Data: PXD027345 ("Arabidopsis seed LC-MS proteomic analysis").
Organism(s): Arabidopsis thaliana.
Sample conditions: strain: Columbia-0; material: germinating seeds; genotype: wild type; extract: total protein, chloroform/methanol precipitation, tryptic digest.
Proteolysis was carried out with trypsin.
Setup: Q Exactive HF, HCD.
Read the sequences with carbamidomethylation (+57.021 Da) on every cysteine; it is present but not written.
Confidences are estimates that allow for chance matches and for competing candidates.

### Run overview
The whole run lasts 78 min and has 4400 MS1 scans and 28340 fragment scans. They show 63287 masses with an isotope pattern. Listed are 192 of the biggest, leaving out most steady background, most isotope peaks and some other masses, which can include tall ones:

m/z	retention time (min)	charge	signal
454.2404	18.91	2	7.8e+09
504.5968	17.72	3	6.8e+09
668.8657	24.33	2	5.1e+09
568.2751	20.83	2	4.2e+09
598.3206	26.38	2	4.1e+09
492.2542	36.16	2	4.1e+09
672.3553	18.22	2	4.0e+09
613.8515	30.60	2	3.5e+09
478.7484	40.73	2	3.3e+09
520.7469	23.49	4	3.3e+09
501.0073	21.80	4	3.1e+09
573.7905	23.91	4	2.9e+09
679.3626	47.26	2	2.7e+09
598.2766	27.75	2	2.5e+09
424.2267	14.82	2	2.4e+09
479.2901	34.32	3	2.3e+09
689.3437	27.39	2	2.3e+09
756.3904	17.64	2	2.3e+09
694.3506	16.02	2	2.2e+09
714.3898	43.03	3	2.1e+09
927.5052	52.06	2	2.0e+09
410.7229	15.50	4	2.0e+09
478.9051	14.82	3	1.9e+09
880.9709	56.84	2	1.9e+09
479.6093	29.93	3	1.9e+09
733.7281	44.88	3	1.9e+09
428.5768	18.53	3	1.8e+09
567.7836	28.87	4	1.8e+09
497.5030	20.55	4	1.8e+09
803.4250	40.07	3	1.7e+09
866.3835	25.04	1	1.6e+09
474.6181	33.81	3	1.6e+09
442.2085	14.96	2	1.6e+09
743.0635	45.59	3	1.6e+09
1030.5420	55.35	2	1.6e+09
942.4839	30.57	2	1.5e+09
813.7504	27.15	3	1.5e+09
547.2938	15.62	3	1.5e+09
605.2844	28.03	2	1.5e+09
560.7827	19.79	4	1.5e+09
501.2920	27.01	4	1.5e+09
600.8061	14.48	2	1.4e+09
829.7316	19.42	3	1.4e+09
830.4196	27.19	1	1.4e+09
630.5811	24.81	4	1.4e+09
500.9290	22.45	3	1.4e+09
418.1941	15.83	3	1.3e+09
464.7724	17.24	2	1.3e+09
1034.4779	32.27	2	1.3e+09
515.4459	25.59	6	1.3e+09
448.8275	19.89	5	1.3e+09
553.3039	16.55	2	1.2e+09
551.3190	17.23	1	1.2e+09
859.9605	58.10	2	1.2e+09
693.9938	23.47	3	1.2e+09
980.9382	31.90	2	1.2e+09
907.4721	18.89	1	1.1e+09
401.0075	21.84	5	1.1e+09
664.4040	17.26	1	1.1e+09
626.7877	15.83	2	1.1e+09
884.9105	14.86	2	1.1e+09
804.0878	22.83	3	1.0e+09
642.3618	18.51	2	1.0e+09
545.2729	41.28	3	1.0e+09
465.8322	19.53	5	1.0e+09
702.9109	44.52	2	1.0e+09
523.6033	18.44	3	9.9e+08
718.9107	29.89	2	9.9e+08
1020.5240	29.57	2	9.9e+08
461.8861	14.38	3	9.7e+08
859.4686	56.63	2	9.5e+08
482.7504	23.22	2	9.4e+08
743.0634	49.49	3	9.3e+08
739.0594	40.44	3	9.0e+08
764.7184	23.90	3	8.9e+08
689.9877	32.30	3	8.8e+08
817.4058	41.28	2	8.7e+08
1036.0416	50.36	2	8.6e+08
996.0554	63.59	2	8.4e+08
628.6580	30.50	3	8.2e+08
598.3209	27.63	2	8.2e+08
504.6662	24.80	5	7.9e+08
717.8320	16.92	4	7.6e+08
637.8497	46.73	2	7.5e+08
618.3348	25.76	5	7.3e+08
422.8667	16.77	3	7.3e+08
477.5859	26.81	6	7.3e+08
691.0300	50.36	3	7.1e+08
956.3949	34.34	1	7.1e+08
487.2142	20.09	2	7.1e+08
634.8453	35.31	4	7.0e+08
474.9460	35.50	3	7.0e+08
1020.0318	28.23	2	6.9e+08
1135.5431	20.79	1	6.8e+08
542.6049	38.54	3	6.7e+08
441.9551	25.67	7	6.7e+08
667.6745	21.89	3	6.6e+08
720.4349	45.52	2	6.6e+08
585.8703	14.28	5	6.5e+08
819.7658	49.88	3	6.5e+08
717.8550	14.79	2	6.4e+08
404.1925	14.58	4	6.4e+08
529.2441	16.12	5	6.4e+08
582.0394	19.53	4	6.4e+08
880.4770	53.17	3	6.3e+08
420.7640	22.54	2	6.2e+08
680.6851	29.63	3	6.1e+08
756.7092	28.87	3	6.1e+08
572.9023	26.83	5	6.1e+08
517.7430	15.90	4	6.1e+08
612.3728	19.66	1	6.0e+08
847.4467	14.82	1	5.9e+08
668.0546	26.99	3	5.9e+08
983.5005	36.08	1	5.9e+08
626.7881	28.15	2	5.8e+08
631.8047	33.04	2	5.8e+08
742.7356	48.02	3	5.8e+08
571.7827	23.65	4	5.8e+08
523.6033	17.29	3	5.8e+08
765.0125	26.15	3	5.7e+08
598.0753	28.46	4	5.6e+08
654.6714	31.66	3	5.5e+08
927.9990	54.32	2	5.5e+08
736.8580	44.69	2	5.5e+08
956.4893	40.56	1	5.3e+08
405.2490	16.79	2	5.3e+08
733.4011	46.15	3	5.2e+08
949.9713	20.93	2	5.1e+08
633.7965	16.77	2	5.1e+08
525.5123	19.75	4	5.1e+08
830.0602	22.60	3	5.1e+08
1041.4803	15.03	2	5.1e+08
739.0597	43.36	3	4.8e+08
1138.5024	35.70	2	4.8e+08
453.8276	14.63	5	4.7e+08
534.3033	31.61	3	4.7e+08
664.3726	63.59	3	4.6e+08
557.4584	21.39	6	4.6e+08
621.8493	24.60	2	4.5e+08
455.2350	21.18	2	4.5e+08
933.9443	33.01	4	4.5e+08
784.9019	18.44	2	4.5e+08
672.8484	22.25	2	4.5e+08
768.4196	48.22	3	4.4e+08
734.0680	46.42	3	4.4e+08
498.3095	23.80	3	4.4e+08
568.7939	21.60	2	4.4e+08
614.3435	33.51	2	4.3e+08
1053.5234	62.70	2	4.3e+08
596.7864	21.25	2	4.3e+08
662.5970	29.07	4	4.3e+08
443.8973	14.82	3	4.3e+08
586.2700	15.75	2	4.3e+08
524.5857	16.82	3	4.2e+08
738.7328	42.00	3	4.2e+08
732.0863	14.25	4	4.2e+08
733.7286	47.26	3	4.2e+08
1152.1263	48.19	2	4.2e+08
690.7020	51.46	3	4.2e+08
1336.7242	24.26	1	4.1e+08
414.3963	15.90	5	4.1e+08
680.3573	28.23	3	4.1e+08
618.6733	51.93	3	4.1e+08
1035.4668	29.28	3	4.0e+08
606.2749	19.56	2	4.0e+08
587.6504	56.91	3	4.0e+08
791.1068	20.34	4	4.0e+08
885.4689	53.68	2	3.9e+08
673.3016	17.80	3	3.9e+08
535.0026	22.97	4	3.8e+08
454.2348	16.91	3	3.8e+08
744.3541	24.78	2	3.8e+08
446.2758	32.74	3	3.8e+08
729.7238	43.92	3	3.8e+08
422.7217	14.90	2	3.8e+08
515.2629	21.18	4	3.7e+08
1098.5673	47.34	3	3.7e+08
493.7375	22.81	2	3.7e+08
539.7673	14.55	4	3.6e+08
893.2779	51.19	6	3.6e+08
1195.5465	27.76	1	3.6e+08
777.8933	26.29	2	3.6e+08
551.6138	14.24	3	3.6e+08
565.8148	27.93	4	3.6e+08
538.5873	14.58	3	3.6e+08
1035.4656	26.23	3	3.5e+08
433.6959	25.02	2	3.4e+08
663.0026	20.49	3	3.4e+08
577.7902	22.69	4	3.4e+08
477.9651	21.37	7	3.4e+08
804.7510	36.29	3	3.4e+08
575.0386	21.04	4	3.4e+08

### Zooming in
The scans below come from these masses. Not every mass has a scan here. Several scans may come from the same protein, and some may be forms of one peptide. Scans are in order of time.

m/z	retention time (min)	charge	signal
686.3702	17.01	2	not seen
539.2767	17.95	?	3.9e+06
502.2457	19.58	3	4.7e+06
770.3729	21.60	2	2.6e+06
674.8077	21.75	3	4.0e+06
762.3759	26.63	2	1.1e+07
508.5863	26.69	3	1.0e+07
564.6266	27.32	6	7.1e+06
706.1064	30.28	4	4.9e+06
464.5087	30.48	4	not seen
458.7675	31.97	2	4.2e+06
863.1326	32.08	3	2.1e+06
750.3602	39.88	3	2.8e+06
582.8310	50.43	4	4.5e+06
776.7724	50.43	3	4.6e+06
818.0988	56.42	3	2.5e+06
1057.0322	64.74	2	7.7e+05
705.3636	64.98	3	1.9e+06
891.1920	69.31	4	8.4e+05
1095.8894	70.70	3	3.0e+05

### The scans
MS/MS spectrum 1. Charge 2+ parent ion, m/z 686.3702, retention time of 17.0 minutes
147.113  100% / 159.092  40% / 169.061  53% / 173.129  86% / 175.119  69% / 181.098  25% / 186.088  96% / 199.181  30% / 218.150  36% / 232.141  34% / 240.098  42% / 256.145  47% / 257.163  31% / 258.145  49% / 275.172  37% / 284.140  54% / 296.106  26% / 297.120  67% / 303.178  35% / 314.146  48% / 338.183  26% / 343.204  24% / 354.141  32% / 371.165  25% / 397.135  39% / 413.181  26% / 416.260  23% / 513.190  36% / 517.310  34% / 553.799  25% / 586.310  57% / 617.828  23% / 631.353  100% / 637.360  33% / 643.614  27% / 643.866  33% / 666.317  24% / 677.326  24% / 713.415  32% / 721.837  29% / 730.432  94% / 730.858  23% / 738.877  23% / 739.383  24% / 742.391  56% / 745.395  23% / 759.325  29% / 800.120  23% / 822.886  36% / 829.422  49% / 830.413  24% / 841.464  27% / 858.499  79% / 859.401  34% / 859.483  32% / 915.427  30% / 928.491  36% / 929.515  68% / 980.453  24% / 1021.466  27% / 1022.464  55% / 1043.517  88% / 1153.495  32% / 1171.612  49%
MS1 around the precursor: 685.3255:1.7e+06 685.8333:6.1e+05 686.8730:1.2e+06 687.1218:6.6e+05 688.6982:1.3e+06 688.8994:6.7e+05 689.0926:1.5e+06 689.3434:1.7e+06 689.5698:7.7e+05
Suggested sequence: TVKDVSPHDFVK
Match confidence: 99%
Source protein: Small ribosomal subunit protein eS19z (RPS19A, Q9SGA6) (or a close relative)
Fragment ions: y1+ 147.113, a2+ 173.129, y10++ 586.310, y6+ 742.391, y7+ 829.422, y8+ 928.491, y9+ 1043.517, y10+ 1171.612

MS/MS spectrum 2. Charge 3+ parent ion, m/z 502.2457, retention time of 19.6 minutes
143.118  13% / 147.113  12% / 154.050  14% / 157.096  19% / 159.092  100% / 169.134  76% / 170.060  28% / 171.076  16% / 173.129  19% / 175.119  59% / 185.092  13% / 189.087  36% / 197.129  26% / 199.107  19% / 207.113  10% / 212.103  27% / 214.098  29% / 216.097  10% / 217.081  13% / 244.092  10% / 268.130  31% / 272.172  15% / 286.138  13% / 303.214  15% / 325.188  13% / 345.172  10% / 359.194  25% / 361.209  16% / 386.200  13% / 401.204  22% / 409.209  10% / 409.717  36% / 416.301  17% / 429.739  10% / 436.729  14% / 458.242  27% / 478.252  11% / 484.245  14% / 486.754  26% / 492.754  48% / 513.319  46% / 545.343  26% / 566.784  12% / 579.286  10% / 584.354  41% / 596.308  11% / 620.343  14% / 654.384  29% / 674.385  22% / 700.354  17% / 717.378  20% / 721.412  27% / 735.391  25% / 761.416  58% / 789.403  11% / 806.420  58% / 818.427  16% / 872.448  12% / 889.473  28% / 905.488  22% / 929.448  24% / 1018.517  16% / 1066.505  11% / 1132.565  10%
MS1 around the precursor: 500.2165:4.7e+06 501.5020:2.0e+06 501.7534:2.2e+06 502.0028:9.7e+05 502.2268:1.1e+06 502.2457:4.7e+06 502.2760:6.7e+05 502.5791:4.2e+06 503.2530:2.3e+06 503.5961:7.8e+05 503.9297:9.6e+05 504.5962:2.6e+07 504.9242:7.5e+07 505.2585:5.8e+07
Suggested sequence: WWNEQSEEIKR
Match confidence: 99%
Source protein: Probable alpha-mannosidase At5g13980 (At5g13980, Q8LPJ3)
Fragment ions: immonium W 159.092, y1+ 175.119, y2+ 303.214, a2+ 345.172, y3+ 416.301, y7-NH3++ 436.729, y4+ 545.343, y9++ 566.784, y5+ 674.385, y6+ 761.416, y7-NH3+ 872.448, y7+ 889.473, y8+ 1018.517, y9+ 1132.565

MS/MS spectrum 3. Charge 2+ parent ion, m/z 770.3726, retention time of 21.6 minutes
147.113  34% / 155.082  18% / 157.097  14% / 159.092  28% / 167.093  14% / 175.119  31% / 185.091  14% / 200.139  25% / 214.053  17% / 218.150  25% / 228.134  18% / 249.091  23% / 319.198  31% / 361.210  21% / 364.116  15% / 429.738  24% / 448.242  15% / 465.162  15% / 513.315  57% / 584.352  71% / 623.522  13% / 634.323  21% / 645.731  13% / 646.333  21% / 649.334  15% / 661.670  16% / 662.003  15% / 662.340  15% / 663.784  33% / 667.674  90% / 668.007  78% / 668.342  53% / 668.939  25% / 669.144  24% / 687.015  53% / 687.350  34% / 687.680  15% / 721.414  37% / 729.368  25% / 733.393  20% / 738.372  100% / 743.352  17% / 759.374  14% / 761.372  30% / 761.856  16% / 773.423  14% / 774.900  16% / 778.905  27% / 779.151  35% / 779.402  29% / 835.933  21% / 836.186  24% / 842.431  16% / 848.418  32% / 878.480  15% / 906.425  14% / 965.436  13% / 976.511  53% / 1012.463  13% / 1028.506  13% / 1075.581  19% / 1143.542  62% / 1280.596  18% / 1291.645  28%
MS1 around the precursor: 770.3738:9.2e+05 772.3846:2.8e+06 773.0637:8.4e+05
Suggested sequence: TM(ox)DTVKDVWETAK
Match confidence: 99%
Source protein: At5g44310 (At5g44310, Q6NMC2)
Fragment ions: y1+ 147.113, immonium W 159.092, b2-CH4SO+ 185.091, y2-H2O+ 200.139, y2+ 218.150, b2+ 249.091, y3+ 319.198, b3+ 364.116, y4+ 448.242, b4+ 465.162, y5+ 634.323, y11++ 646.333, y6+ 733.393, precursor-CH4SO++ 738.372, precursor-H2O++ 761.372, precursor-NH3++ 761.856, b8-CH4SO+ 842.431, y7+ 848.418, b8+ 906.425, y8+ 976.511, b9-CH4SO+ 1028.506, y9+ 1075.581, y11+ 1291.645

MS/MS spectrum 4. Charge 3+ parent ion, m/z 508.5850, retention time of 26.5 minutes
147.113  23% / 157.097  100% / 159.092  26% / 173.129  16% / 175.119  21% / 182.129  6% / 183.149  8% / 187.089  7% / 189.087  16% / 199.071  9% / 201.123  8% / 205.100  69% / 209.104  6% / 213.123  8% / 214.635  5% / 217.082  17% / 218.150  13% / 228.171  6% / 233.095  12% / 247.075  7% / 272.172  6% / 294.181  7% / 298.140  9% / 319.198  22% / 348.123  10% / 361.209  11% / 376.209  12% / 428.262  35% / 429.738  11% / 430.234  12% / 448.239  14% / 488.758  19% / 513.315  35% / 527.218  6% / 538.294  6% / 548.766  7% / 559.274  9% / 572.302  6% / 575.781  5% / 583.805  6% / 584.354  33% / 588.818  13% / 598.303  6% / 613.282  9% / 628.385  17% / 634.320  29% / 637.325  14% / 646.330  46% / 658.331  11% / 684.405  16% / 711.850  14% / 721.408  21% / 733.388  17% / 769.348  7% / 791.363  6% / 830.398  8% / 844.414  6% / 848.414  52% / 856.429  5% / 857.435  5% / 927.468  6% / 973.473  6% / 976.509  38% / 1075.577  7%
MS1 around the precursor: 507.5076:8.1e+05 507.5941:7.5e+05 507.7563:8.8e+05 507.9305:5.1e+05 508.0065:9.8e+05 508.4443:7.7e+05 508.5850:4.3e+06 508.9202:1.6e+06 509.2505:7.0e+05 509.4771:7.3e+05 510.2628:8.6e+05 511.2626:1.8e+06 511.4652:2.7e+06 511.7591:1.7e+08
Relative to scan 3, the neutral mass is about 16.00 Da lighter. Recurring here: scan 3's y3+, y4+, y5+, y6+, y7+, y8+, y9+ and y11++. Moved by the same mass: scan 3's b2+ to 233.095, b3+ to 348.123.
Suggested sequence: TMDTVKDVWETAK
Match confidence: 99%
Source protein: At5g44310 (At5g44310, Q6NMC2)
Fragment ions: y1+ 147.113, immonium W 159.092, internal-DT-CO 189.087, internal-DT-H2O 199.071, y2-NH3+ 201.123, a2+ 205.100, internal-DT 217.082, y2+ 218.150, internal-VK 228.171, b2+ 233.095, internal-MD 247.075, y3+ 319.198, b3+ 348.123, y4-H2O+ 430.234, y4+ 448.239, y8++ 488.758, y9++ 538.294, y10++ 588.818, y5+ 634.320, y11-H2O++ 637.325, y11++ 646.330, y12++ 711.850, y6+ 733.388, b7+ 791.363, y7-H2O+ 830.398, y7+ 848.414, y8+ 976.509, y9+ 1075.577

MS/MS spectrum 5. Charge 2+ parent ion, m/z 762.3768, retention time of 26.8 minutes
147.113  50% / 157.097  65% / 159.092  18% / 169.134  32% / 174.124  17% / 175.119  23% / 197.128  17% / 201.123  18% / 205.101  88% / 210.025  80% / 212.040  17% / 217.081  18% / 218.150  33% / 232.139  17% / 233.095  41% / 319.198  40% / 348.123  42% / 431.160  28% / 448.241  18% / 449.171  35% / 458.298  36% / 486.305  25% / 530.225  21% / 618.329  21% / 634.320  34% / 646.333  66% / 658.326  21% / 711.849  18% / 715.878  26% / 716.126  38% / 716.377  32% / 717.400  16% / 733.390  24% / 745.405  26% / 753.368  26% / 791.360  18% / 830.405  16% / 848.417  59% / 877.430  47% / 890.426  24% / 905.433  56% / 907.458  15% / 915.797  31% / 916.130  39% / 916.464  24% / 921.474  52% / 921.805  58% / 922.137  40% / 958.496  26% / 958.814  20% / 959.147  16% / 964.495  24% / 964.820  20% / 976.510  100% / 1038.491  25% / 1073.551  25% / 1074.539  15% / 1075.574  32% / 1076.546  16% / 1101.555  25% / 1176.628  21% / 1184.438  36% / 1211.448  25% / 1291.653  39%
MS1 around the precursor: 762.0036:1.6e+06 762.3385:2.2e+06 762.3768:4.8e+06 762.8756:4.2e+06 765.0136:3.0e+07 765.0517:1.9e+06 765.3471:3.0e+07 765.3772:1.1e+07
The same neutral mass as scan 4, in a different charge state and at about the same time. The peaks in common include that scan's y4+, y5+, y6+, y7+, y8+, y9+, y11++ and y12++.
Suggested sequence: TMDTVKDVWETAK
Match confidence: 99%
Source protein: At5g44310 (At5g44310, Q6NMC2)
Fragment ions: y1+ 147.113, immonium W 159.092, y2-NH3+ 201.123, a2+ 205.101, internal-DT 217.081, y2+ 218.150, b2+ 233.095, y3+ 319.198, b3+ 348.123, b4-H2O+ 431.160, y4+ 448.241, b4+ 449.171, b5-H2O+ 530.225, y5+ 634.320, y11++ 646.333, b6-H2O+ 658.326, y12++ 711.849, y6+ 733.390, precursor-H2O++ 753.368, b7+ 791.360, y7-H2O+ 830.405, y7+ 848.417, b8+ 890.426, y8-H2O+ 958.496, y8+ 976.510, y9+ 1075.574, y10+ 1176.628, y11+ 1291.653

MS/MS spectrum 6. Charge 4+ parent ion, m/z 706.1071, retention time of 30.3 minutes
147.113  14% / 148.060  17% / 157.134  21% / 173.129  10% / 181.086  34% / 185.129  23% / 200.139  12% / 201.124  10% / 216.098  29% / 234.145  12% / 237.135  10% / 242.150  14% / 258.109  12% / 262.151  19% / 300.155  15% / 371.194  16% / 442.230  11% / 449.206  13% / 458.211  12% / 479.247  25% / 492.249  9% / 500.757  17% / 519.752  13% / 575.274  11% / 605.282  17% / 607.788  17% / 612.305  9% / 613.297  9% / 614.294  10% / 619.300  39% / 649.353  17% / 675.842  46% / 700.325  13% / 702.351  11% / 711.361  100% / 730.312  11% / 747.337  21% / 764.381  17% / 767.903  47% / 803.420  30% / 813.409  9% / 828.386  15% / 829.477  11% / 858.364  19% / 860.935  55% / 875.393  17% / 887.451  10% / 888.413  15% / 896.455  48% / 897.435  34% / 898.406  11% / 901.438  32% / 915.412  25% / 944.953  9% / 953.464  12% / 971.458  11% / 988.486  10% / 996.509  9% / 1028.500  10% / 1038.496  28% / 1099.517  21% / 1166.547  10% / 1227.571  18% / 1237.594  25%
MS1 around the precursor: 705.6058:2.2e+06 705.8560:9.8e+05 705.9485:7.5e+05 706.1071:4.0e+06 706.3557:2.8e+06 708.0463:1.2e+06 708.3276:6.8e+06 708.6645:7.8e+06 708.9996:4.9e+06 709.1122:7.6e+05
Suggested sequence: SQKGPNTDSLADALAIAQHHDAVSGTSK with an M+2 precursor
Match confidence: 99%
Source protein: Probable alpha-mannosidase At5g13980 (At5g13980, Q8LPJ3)
Fragment ions: y1+ 147.113, internal-LA-CO 157.134, internal-SL-CO 173.129, internal-LA 185.129, internal-SL 201.124, b2+ 216.098, y2+ 234.145, internal-ADA 258.109, internal-LAD 300.155, internal-LADA 371.194, b9-H2O++ 449.206, b9++ 458.211, y5+ 479.247, y10++ 519.752, b12++ 607.788, b6+ 612.305, y12++ 619.300, y7+ 649.353, y13++ 675.842, y14-H2O++ 702.351, y14++ 711.361, y8+ 764.381, y15++ 767.903, y16++ 803.420, b8+ 828.386, y17++ 860.935, y18-H2O++ 887.451, y18++ 896.455, y9+ 901.438, b9+ 915.412, y20++ 996.509, b10+ 1028.500, y10+ 1038.496, y11+ 1166.547, y12+ 1237.594

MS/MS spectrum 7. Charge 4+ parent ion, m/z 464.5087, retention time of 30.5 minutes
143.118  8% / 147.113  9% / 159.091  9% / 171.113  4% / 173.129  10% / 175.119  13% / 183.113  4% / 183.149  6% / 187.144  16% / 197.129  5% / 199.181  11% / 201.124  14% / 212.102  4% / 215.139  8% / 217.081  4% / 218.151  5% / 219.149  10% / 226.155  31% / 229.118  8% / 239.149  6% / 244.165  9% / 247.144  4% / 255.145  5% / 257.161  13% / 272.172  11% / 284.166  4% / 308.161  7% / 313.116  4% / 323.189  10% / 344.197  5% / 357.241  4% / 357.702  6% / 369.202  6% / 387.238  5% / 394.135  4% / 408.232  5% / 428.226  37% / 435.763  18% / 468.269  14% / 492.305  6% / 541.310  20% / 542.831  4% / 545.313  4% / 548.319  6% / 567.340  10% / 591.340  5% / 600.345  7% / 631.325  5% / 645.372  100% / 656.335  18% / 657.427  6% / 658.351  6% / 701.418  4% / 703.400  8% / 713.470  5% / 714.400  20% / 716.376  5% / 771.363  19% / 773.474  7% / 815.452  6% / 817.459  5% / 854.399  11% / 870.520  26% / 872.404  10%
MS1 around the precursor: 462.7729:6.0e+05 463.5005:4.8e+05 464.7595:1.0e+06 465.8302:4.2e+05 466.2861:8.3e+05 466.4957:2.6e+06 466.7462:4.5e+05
Suggested sequence: VRGDLDDTLPKPYLPR
Match confidence: 99%
Source protein: Peroxygenase 2 (PXG2, Q9FLN9)
Fragment ions: y1+ 175.119, internal-TL-CO 187.144, internal-TL-H2O 197.129, internal-DL-CO 201.124, internal-TL 215.139, internal-DT 217.081, internal-PK 226.155, internal-DL 229.118, b2-NH3+ 239.149, y2-NH3+ 255.145, y2+ 272.172, y5++ 323.189, y6++ 387.238, b4+ 428.226, y7++ 435.763, y8++ 492.305, b5+ 541.310, y9++ 542.831, y4+ 548.319, y10-H2O++ 591.340, y10++ 600.345, y5+ 645.372, b6+ 656.335, y12++ 714.400, b7+ 771.363, y6+ 773.474, b8-H2O+ 854.399, y7+ 870.520, b8+ 872.404

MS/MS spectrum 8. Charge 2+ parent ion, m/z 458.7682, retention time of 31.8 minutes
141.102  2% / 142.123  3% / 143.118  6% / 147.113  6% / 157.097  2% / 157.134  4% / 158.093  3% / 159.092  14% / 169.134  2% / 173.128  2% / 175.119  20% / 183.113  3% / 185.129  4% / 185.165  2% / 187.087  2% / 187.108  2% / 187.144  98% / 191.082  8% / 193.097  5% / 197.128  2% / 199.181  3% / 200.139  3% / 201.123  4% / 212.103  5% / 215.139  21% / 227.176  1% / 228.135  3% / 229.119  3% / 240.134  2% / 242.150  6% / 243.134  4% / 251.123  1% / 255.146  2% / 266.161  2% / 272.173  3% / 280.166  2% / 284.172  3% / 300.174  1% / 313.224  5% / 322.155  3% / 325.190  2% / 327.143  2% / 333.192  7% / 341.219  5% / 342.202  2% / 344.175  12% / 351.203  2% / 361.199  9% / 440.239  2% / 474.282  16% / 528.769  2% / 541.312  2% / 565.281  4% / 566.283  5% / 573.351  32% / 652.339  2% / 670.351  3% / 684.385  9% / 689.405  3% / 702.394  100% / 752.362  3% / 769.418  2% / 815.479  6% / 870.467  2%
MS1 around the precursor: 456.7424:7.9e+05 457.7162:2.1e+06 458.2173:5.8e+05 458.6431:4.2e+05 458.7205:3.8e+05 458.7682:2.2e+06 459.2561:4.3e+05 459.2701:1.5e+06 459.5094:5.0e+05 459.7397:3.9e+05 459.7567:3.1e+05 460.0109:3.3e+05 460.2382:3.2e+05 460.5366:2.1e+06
Suggested sequence: TLEVIWR
Match confidence: 99%
Source protein: Probable alpha-mannosidase At5g13980 (At5g13980, Q8LPJ3)
Fragment ions: y1-NH3+ 158.093, immonium W 159.092, y1+ 175.119, a2+ 187.144, b2-H2O+ 197.128, internal-EV-CO 201.123, b2+ 215.139, internal-EV 229.119, internal-LE 243.134, internal-IW 300.174, internal-LEV 342.202, y2-NH3+ 344.175, y2+ 361.199, y3+ 474.282, y4+ 573.351, y5-H2O+ 684.385, y5+ 702.394, y6+ 815.479

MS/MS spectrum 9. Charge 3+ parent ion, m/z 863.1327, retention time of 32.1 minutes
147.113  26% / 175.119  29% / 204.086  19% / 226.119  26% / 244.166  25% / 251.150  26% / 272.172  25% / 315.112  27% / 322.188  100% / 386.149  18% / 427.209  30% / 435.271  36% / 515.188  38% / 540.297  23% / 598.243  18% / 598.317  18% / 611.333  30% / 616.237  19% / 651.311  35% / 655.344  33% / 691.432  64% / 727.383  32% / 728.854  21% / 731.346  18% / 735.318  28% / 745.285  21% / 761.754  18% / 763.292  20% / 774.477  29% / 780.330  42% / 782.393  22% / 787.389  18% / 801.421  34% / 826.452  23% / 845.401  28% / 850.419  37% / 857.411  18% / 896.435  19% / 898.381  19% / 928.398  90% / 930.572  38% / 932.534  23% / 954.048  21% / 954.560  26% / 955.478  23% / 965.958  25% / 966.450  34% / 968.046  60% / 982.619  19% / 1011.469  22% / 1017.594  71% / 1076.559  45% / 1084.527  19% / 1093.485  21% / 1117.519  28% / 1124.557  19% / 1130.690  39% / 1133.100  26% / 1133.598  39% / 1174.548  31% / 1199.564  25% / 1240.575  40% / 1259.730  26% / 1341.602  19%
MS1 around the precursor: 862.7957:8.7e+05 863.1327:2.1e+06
Suggested sequence: LAHLYEVEEDKELSGVASVELKK with an M+1 precursor
Match confidence: 99%
Source protein: Probable alpha-mannosidase At5g13980 (At5g13980, Q8LPJ3)
Fragment ions: y1+ 147.113, b3+ 322.188, b4+ 435.271, b6+ 727.383, b12++ 728.854, y7+ 774.477, y21+++ 801.421, b7+ 826.452, b15++ 857.411, y9+ 930.572, b8+ 955.478, y10+ 1017.594, y19++ 1076.559, b9+ 1084.527, y11+ 1130.690, y20++ 1133.100, y20++ isotope 1133.598, b10+ 1199.564, y12+ 1259.730

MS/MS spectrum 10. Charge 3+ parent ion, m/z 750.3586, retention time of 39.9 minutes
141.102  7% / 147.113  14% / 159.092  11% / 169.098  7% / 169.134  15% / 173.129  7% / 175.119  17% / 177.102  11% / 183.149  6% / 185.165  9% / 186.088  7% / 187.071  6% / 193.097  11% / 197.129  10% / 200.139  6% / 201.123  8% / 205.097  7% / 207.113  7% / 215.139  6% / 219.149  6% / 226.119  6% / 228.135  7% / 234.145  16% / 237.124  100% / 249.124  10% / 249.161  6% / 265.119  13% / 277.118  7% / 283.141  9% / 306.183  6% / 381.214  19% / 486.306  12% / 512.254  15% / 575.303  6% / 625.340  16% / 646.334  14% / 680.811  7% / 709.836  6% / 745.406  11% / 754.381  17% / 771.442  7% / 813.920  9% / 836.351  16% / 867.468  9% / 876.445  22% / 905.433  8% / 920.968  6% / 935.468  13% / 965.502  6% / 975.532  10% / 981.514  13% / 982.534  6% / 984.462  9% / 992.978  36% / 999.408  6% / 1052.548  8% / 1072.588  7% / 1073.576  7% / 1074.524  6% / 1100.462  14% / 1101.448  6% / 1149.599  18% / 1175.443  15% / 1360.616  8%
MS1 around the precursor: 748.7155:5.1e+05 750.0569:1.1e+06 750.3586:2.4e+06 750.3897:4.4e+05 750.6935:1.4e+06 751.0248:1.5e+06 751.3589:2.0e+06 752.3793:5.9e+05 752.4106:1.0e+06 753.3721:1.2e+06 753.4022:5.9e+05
Suggested sequence: TYDNEGRYTPANLELMFSK
Match confidence: 99%
Source protein: Peroxygenase 2 (PXG2, Q9FLN9)
Fragment ions: internal-PA-CO 141.102, y1+ 147.113, internal-PA 169.098, internal-AN 186.088, internal-EG 187.071, internal-NL-CO 200.139, internal-NL 228.135, y2+ 234.145, a2+ 237.124, b2+ 265.119, internal-PAN 283.141, y3+ 381.214, y4+ 512.254, y10++ 575.303, y5+ 625.340, y6+ 754.381, y14++ 813.920, b7+ 836.351, y7+ 867.468, y16++ 935.468, y8+ 981.514, y17-NH3++ 984.462, y17++ 992.978, y9+ 1052.548, b9+ 1100.462, y10+ 1149.599

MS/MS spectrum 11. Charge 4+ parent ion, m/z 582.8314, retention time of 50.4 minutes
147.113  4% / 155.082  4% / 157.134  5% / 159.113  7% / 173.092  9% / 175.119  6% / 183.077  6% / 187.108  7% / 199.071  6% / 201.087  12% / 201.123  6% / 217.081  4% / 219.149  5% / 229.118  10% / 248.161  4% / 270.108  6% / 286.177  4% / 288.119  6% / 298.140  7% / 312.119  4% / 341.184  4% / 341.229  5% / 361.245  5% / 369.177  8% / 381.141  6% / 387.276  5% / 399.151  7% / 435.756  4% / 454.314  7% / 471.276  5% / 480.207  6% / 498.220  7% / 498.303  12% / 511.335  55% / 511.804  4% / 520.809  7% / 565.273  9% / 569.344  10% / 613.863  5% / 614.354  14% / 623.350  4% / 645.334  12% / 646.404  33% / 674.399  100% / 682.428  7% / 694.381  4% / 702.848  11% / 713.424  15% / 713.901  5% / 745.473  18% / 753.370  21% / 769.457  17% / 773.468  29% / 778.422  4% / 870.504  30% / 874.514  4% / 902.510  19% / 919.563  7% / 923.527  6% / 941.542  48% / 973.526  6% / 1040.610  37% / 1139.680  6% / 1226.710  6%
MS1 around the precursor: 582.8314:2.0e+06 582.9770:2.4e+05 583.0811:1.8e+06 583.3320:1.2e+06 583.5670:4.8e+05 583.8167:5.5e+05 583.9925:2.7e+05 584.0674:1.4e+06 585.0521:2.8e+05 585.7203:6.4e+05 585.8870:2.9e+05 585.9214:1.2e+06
Suggested sequence: RLAIGYVEAESVVATSLAHLTK
Match confidence: 99%
Source protein: Probable alpha-mannosidase At5g13980 (At5g13980, Q8LPJ3)
Fragment ions: y1+ 147.113, internal-AT-H2O 155.082, internal-SV-CO 159.113, internal-AT 173.092, internal-EA-H2O 183.077, internal-SV 187.108, internal-ES-H2O 199.071, internal-EA 201.087, internal-SL 201.123, internal-ES 217.081, b4-NH3++ 219.149, internal-VE 229.118, y2+ 248.161, internal-AES-H2O 270.108, internal-SVV 286.177, internal-AES 288.119, b3+ 341.229, y3+ 361.245, y8++ 435.756, b4+ 454.314, y9++ 471.276, y4+ 498.303, b5+ 511.335, y10-H2O++ 511.804, y10++ 520.809, y5+ 569.344, y12++ 613.863, a6+ 646.404, b6+ 674.399, y6+ 682.428, b13++ 694.381, y14++ 713.901, a7+ 745.473, y7+ 769.457, b7+ 773.468, y15++ 778.422, y8+ 870.504, a8+ 874.514, b8+ 902.510, y9-H2O+ 923.527, y9+ 941.542, y10+ 1040.610, y11+ 1139.680, y12+ 1226.710

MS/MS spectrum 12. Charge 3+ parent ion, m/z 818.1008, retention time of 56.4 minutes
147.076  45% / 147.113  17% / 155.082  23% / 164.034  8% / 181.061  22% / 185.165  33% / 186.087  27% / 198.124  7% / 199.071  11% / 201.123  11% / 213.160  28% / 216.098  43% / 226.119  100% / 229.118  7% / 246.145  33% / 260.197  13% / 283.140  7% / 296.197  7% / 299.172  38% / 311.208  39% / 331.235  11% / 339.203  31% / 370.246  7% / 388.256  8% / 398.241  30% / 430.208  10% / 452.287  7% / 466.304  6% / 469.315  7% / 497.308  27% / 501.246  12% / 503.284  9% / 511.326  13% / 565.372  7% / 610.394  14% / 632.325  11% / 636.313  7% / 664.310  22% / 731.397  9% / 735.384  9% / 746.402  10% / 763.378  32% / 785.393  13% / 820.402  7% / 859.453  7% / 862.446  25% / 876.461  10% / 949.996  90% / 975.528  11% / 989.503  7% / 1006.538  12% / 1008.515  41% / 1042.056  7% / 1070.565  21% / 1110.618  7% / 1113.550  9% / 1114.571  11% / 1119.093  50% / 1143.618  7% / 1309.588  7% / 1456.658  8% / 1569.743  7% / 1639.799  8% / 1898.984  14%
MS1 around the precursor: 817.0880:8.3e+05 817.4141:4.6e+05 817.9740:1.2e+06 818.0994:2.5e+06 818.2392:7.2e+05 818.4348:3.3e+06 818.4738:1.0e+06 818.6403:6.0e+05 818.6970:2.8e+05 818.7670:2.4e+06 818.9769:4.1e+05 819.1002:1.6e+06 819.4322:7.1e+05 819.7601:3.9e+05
Suggested sequence: SQPGALPTFLLVDRGDCFFALK
Match confidence: 90%
Source protein: Vacuolar-sorting receptor 3 (VSR3, O80977) (or a close relative)
Fragment ions: y1+ 147.113, b2-NH3+ 199.071, b2+ 216.098, internal-PGA 226.119, y2+ 260.197, internal-QPG 283.140, y3+ 331.235, internal-PGAL 339.203, y20+++ 746.402, y16++ 949.996, y17++ 1006.538, y18++ 1042.056, y19++ 1070.565, y9+ 1113.550, y20++ 1119.093, y16+ 1898.984

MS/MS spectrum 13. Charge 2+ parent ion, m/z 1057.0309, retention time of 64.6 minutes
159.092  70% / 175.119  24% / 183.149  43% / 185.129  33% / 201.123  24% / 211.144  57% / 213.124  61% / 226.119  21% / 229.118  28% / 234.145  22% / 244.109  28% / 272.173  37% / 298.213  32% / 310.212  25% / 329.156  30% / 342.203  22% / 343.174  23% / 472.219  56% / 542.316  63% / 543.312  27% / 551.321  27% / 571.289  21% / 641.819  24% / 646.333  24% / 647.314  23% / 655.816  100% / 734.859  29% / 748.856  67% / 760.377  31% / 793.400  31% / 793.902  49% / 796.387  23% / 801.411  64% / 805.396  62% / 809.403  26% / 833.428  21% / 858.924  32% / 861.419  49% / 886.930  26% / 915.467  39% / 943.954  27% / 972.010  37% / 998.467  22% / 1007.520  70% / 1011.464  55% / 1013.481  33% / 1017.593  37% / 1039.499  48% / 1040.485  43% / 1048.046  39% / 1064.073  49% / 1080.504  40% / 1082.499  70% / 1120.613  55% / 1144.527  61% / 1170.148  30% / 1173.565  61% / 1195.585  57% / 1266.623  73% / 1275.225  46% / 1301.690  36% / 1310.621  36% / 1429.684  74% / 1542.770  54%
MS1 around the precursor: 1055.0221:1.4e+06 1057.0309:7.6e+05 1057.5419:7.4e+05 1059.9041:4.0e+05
Suggested sequence: VEWGVLYALASDEEGFLSK
Match confidence: 99%
Source protein: Peroxygenase 2 (PXG2, Q9FLN9)
Fragment ions: immonium W 159.092, a2+ 201.123, b2+ 229.118, y2+ 234.145, internal-WGV 343.174, b4+ 472.219, y5+ 551.321, b5+ 571.289, y7+ 809.403, y9+ 1011.464, y10+ 1082.499, y11+ 1195.585, y12+ 1266.623, y13+ 1429.684, y14+ 1542.770

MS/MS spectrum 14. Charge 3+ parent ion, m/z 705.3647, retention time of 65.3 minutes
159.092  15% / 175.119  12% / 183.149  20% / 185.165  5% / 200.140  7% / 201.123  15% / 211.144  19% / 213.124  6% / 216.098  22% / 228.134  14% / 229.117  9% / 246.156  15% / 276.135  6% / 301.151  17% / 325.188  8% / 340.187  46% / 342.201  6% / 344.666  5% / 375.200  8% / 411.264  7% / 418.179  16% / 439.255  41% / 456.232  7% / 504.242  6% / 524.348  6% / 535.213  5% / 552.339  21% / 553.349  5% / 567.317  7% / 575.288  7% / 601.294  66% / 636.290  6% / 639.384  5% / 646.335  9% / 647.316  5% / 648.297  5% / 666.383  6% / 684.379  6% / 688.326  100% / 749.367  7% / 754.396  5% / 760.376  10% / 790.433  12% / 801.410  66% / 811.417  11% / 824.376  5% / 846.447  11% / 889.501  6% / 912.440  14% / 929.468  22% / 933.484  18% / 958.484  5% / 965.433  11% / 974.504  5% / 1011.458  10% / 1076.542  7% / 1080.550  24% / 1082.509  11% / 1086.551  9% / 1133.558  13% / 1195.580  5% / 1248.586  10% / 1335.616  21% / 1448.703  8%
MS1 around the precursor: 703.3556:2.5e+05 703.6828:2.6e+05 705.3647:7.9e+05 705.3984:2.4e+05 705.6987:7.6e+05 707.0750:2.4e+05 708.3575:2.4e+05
Suggested sequence: VEWGVLYALASDEEGFLSK with an M+1 precursor
Match confidence: 55%
Other candidates: none of these (confidence 45%)
Source protein: Peroxygenase 2 (PXG2, Q9FLN9), if the peptide is right
Fragment ions: immonium W 159.092, a2+ 201.123, b2+ 229.117, b6+ 684.379, y9+ 1011.458, y10+ 1082.509, y11+ 1195.580, y12-H2O+ 1248.586

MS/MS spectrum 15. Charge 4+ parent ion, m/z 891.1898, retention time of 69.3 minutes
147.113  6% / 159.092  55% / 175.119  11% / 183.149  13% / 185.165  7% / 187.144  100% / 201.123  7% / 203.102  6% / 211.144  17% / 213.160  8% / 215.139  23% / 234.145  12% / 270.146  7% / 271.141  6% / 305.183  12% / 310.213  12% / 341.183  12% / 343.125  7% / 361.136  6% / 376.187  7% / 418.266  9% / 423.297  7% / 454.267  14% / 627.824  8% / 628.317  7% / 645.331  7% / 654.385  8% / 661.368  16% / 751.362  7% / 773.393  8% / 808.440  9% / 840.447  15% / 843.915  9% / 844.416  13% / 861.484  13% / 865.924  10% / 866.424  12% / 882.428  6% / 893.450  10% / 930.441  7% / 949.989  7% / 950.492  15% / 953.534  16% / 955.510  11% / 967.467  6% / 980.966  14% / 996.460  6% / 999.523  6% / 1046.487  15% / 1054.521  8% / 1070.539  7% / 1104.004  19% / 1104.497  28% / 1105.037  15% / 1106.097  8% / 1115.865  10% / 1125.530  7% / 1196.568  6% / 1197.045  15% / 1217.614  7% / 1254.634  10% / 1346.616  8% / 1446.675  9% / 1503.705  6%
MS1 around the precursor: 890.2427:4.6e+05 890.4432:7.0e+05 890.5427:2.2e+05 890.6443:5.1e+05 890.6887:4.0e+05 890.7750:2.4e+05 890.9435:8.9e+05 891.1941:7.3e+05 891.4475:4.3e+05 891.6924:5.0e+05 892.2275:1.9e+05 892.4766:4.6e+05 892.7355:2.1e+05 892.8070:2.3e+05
Suggested sequence: TIPDKLSLGELWDMTEGNRDAFDFFGWLASK with an M+2 precursor
Match confidence: 99%
Source protein: Peroxygenase 2 (PXG2, Q9FLN9)
Fragment ions: y1+ 147.113, immonium W 159.092, internal-IP-CO 183.149, a2+ 187.144, y4-NH3++ 201.123, internal-IP 211.144, b2+ 215.139, y2+ 234.145, y3+ 305.183, internal-PDK 341.183, y4+ 418.266, b9-H2O++ 454.267, internal-PDKLSL 654.385, y6+ 661.368, y7+ 808.440, y15++ 865.924, y15++ isotope 866.424, y16++ 930.441, y8+ 955.510, y17++ 980.966, y18++ 1046.487, y9+ 1070.539, y19++ 1104.004, y19++ isotope 1104.497, y29+++ 1115.865, y20++ 1197.045, y10+ 1217.614, y23++ 1346.616, y25++ 1446.675

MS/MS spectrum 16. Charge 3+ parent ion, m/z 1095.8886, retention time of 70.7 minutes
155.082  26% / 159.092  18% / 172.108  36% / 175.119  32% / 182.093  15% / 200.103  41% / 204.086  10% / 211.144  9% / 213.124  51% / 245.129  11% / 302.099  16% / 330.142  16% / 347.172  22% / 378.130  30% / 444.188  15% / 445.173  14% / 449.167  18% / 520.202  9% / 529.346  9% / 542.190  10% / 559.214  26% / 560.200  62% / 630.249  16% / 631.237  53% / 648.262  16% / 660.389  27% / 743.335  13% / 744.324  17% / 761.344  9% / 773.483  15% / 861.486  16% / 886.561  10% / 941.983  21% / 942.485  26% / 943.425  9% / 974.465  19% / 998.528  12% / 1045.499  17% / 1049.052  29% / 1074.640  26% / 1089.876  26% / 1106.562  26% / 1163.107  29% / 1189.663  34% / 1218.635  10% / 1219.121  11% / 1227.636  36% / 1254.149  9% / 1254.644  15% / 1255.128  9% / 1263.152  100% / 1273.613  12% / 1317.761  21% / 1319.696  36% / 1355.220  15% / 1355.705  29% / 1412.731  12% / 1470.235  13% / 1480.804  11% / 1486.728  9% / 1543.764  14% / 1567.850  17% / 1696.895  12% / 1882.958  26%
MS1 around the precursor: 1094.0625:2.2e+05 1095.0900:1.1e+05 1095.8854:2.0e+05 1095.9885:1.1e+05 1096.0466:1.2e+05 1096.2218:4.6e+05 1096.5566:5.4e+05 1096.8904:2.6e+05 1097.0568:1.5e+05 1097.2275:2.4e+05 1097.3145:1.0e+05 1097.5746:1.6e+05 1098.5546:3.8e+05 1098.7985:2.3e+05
Suggested sequence: QAFDDAIAELDTLGEESYKDSTLIMQLLR
Match confidence: 90%
Source protein: 14-3-3-like protein GF14 psi (GRF3, P42644)
Fragment ions: a2+ 172.108, y1+ 175.119, b2-H2O+ 182.093, b2+ 200.103, internal-DDA 302.099, b3-NH3+ 330.142, b3+ 347.172, internal-FDD 378.130, b4-H2O+ 444.188, b4-NH3+ 445.173, internal-AFDD 449.167, y4+ 529.346, b5-H2O+ 559.214, b5-NH3+ 560.200, b6-H2O+ 630.249, b6-NH3+ 631.237, b6+ 648.262, y5+ 660.389, b7-H2O+ 743.335, b7-NH3+ 744.324, b7+ 761.344, y6+ 773.483, y7+ 886.561, y16++ 941.983, y16++ isotope 942.485, b9-H2O+ 943.425, y17++ 998.528, y18++ 1049.052, y9+ 1074.640, precursor-H2O+++ 1089.876, y19++ 1106.562, y20++ 1163.107, y10+ 1189.663, y21-H2O++ 1218.635, y21-NH3++ 1219.121, y21++ 1227.636, y22-H2O++ 1254.149, y22-NH3++ 1254.644, y22++ 1263.152, y11+ 1317.761, y23++ 1319.696, y24++ 1355.220, y25++ 1412.731, y26++ 1470.235, y12+ 1480.804, y27++ 1543.764, y13+ 1567.850, y14+ 1696.895, y16+ 1882.958

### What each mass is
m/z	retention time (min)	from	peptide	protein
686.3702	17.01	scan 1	TVKDVSPHDFVK	RPS19A (or a close relative)
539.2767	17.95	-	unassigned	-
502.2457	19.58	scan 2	WWNEQSEEIKR	At5g13980
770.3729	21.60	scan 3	TM(ox)DTVKDVWETAK	At5g44310 (Q6NMC2)
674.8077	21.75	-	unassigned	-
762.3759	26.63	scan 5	TMDTVKDVWETAK	At5g44310 (Q6NMC2)
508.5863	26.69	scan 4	TMDTVKDVWETAK	At5g44310 (Q6NMC2)
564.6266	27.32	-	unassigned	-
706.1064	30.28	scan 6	SQKGPNTDSLADALAIAQHHDAVSGTSK with an M+2 precursor	At5g13980
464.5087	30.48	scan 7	VRGDLDDTLPKPYLPR	PXG2
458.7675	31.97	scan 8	TLEVIWR	At5g13980
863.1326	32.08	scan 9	LAHLYEVEEDKELSGVASVELKK with an M+1 precursor	At5g13980
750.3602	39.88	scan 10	TYDNEGRYTPANLELMFSK	PXG2
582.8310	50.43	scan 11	RLAIGYVEAESVVATSLAHLTK	At5g13980
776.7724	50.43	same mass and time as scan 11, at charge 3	RLAIGYVEAESVVATSLAHLTK	At5g13980
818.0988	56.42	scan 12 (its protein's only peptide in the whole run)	SQPGALPTFLLVDRGDCFFALK	VSR3 (or a close relative) (rests on one peptide)
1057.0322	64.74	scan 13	VEWGVLYALASDEEGFLSK	PXG2
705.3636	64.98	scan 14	VEWGVLYALASDEEGFLSK with an M+1 precursor (uncertain)	PXG2, if the peptide is right
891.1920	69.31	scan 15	TIPDKLSLGELWDMTEGNRDAFDFFGWLASK with an M+2 precursor	PXG2
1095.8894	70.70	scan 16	QAFDDAIAELDTLGEESYKDSTLIMQLLR	GRF3

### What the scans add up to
- Scans 2, 6, 8, 9 and 11: 5 peptides of Probable alpha-mannosidase At5g13980 (At5g13980, Q8LPJ3). These scans cover residues 101-111, 207-213, 391-418, 428-449 and 916-938 of its 1024 residues.
- Scans 7, 10, 13 and 15: 4 peptides of Peroxygenase 2 (PXG2, Q9FLN9). These scans cover residues 27-42, 143-161 and 165-214 of its 243 residues. Scan 14 may belong here too.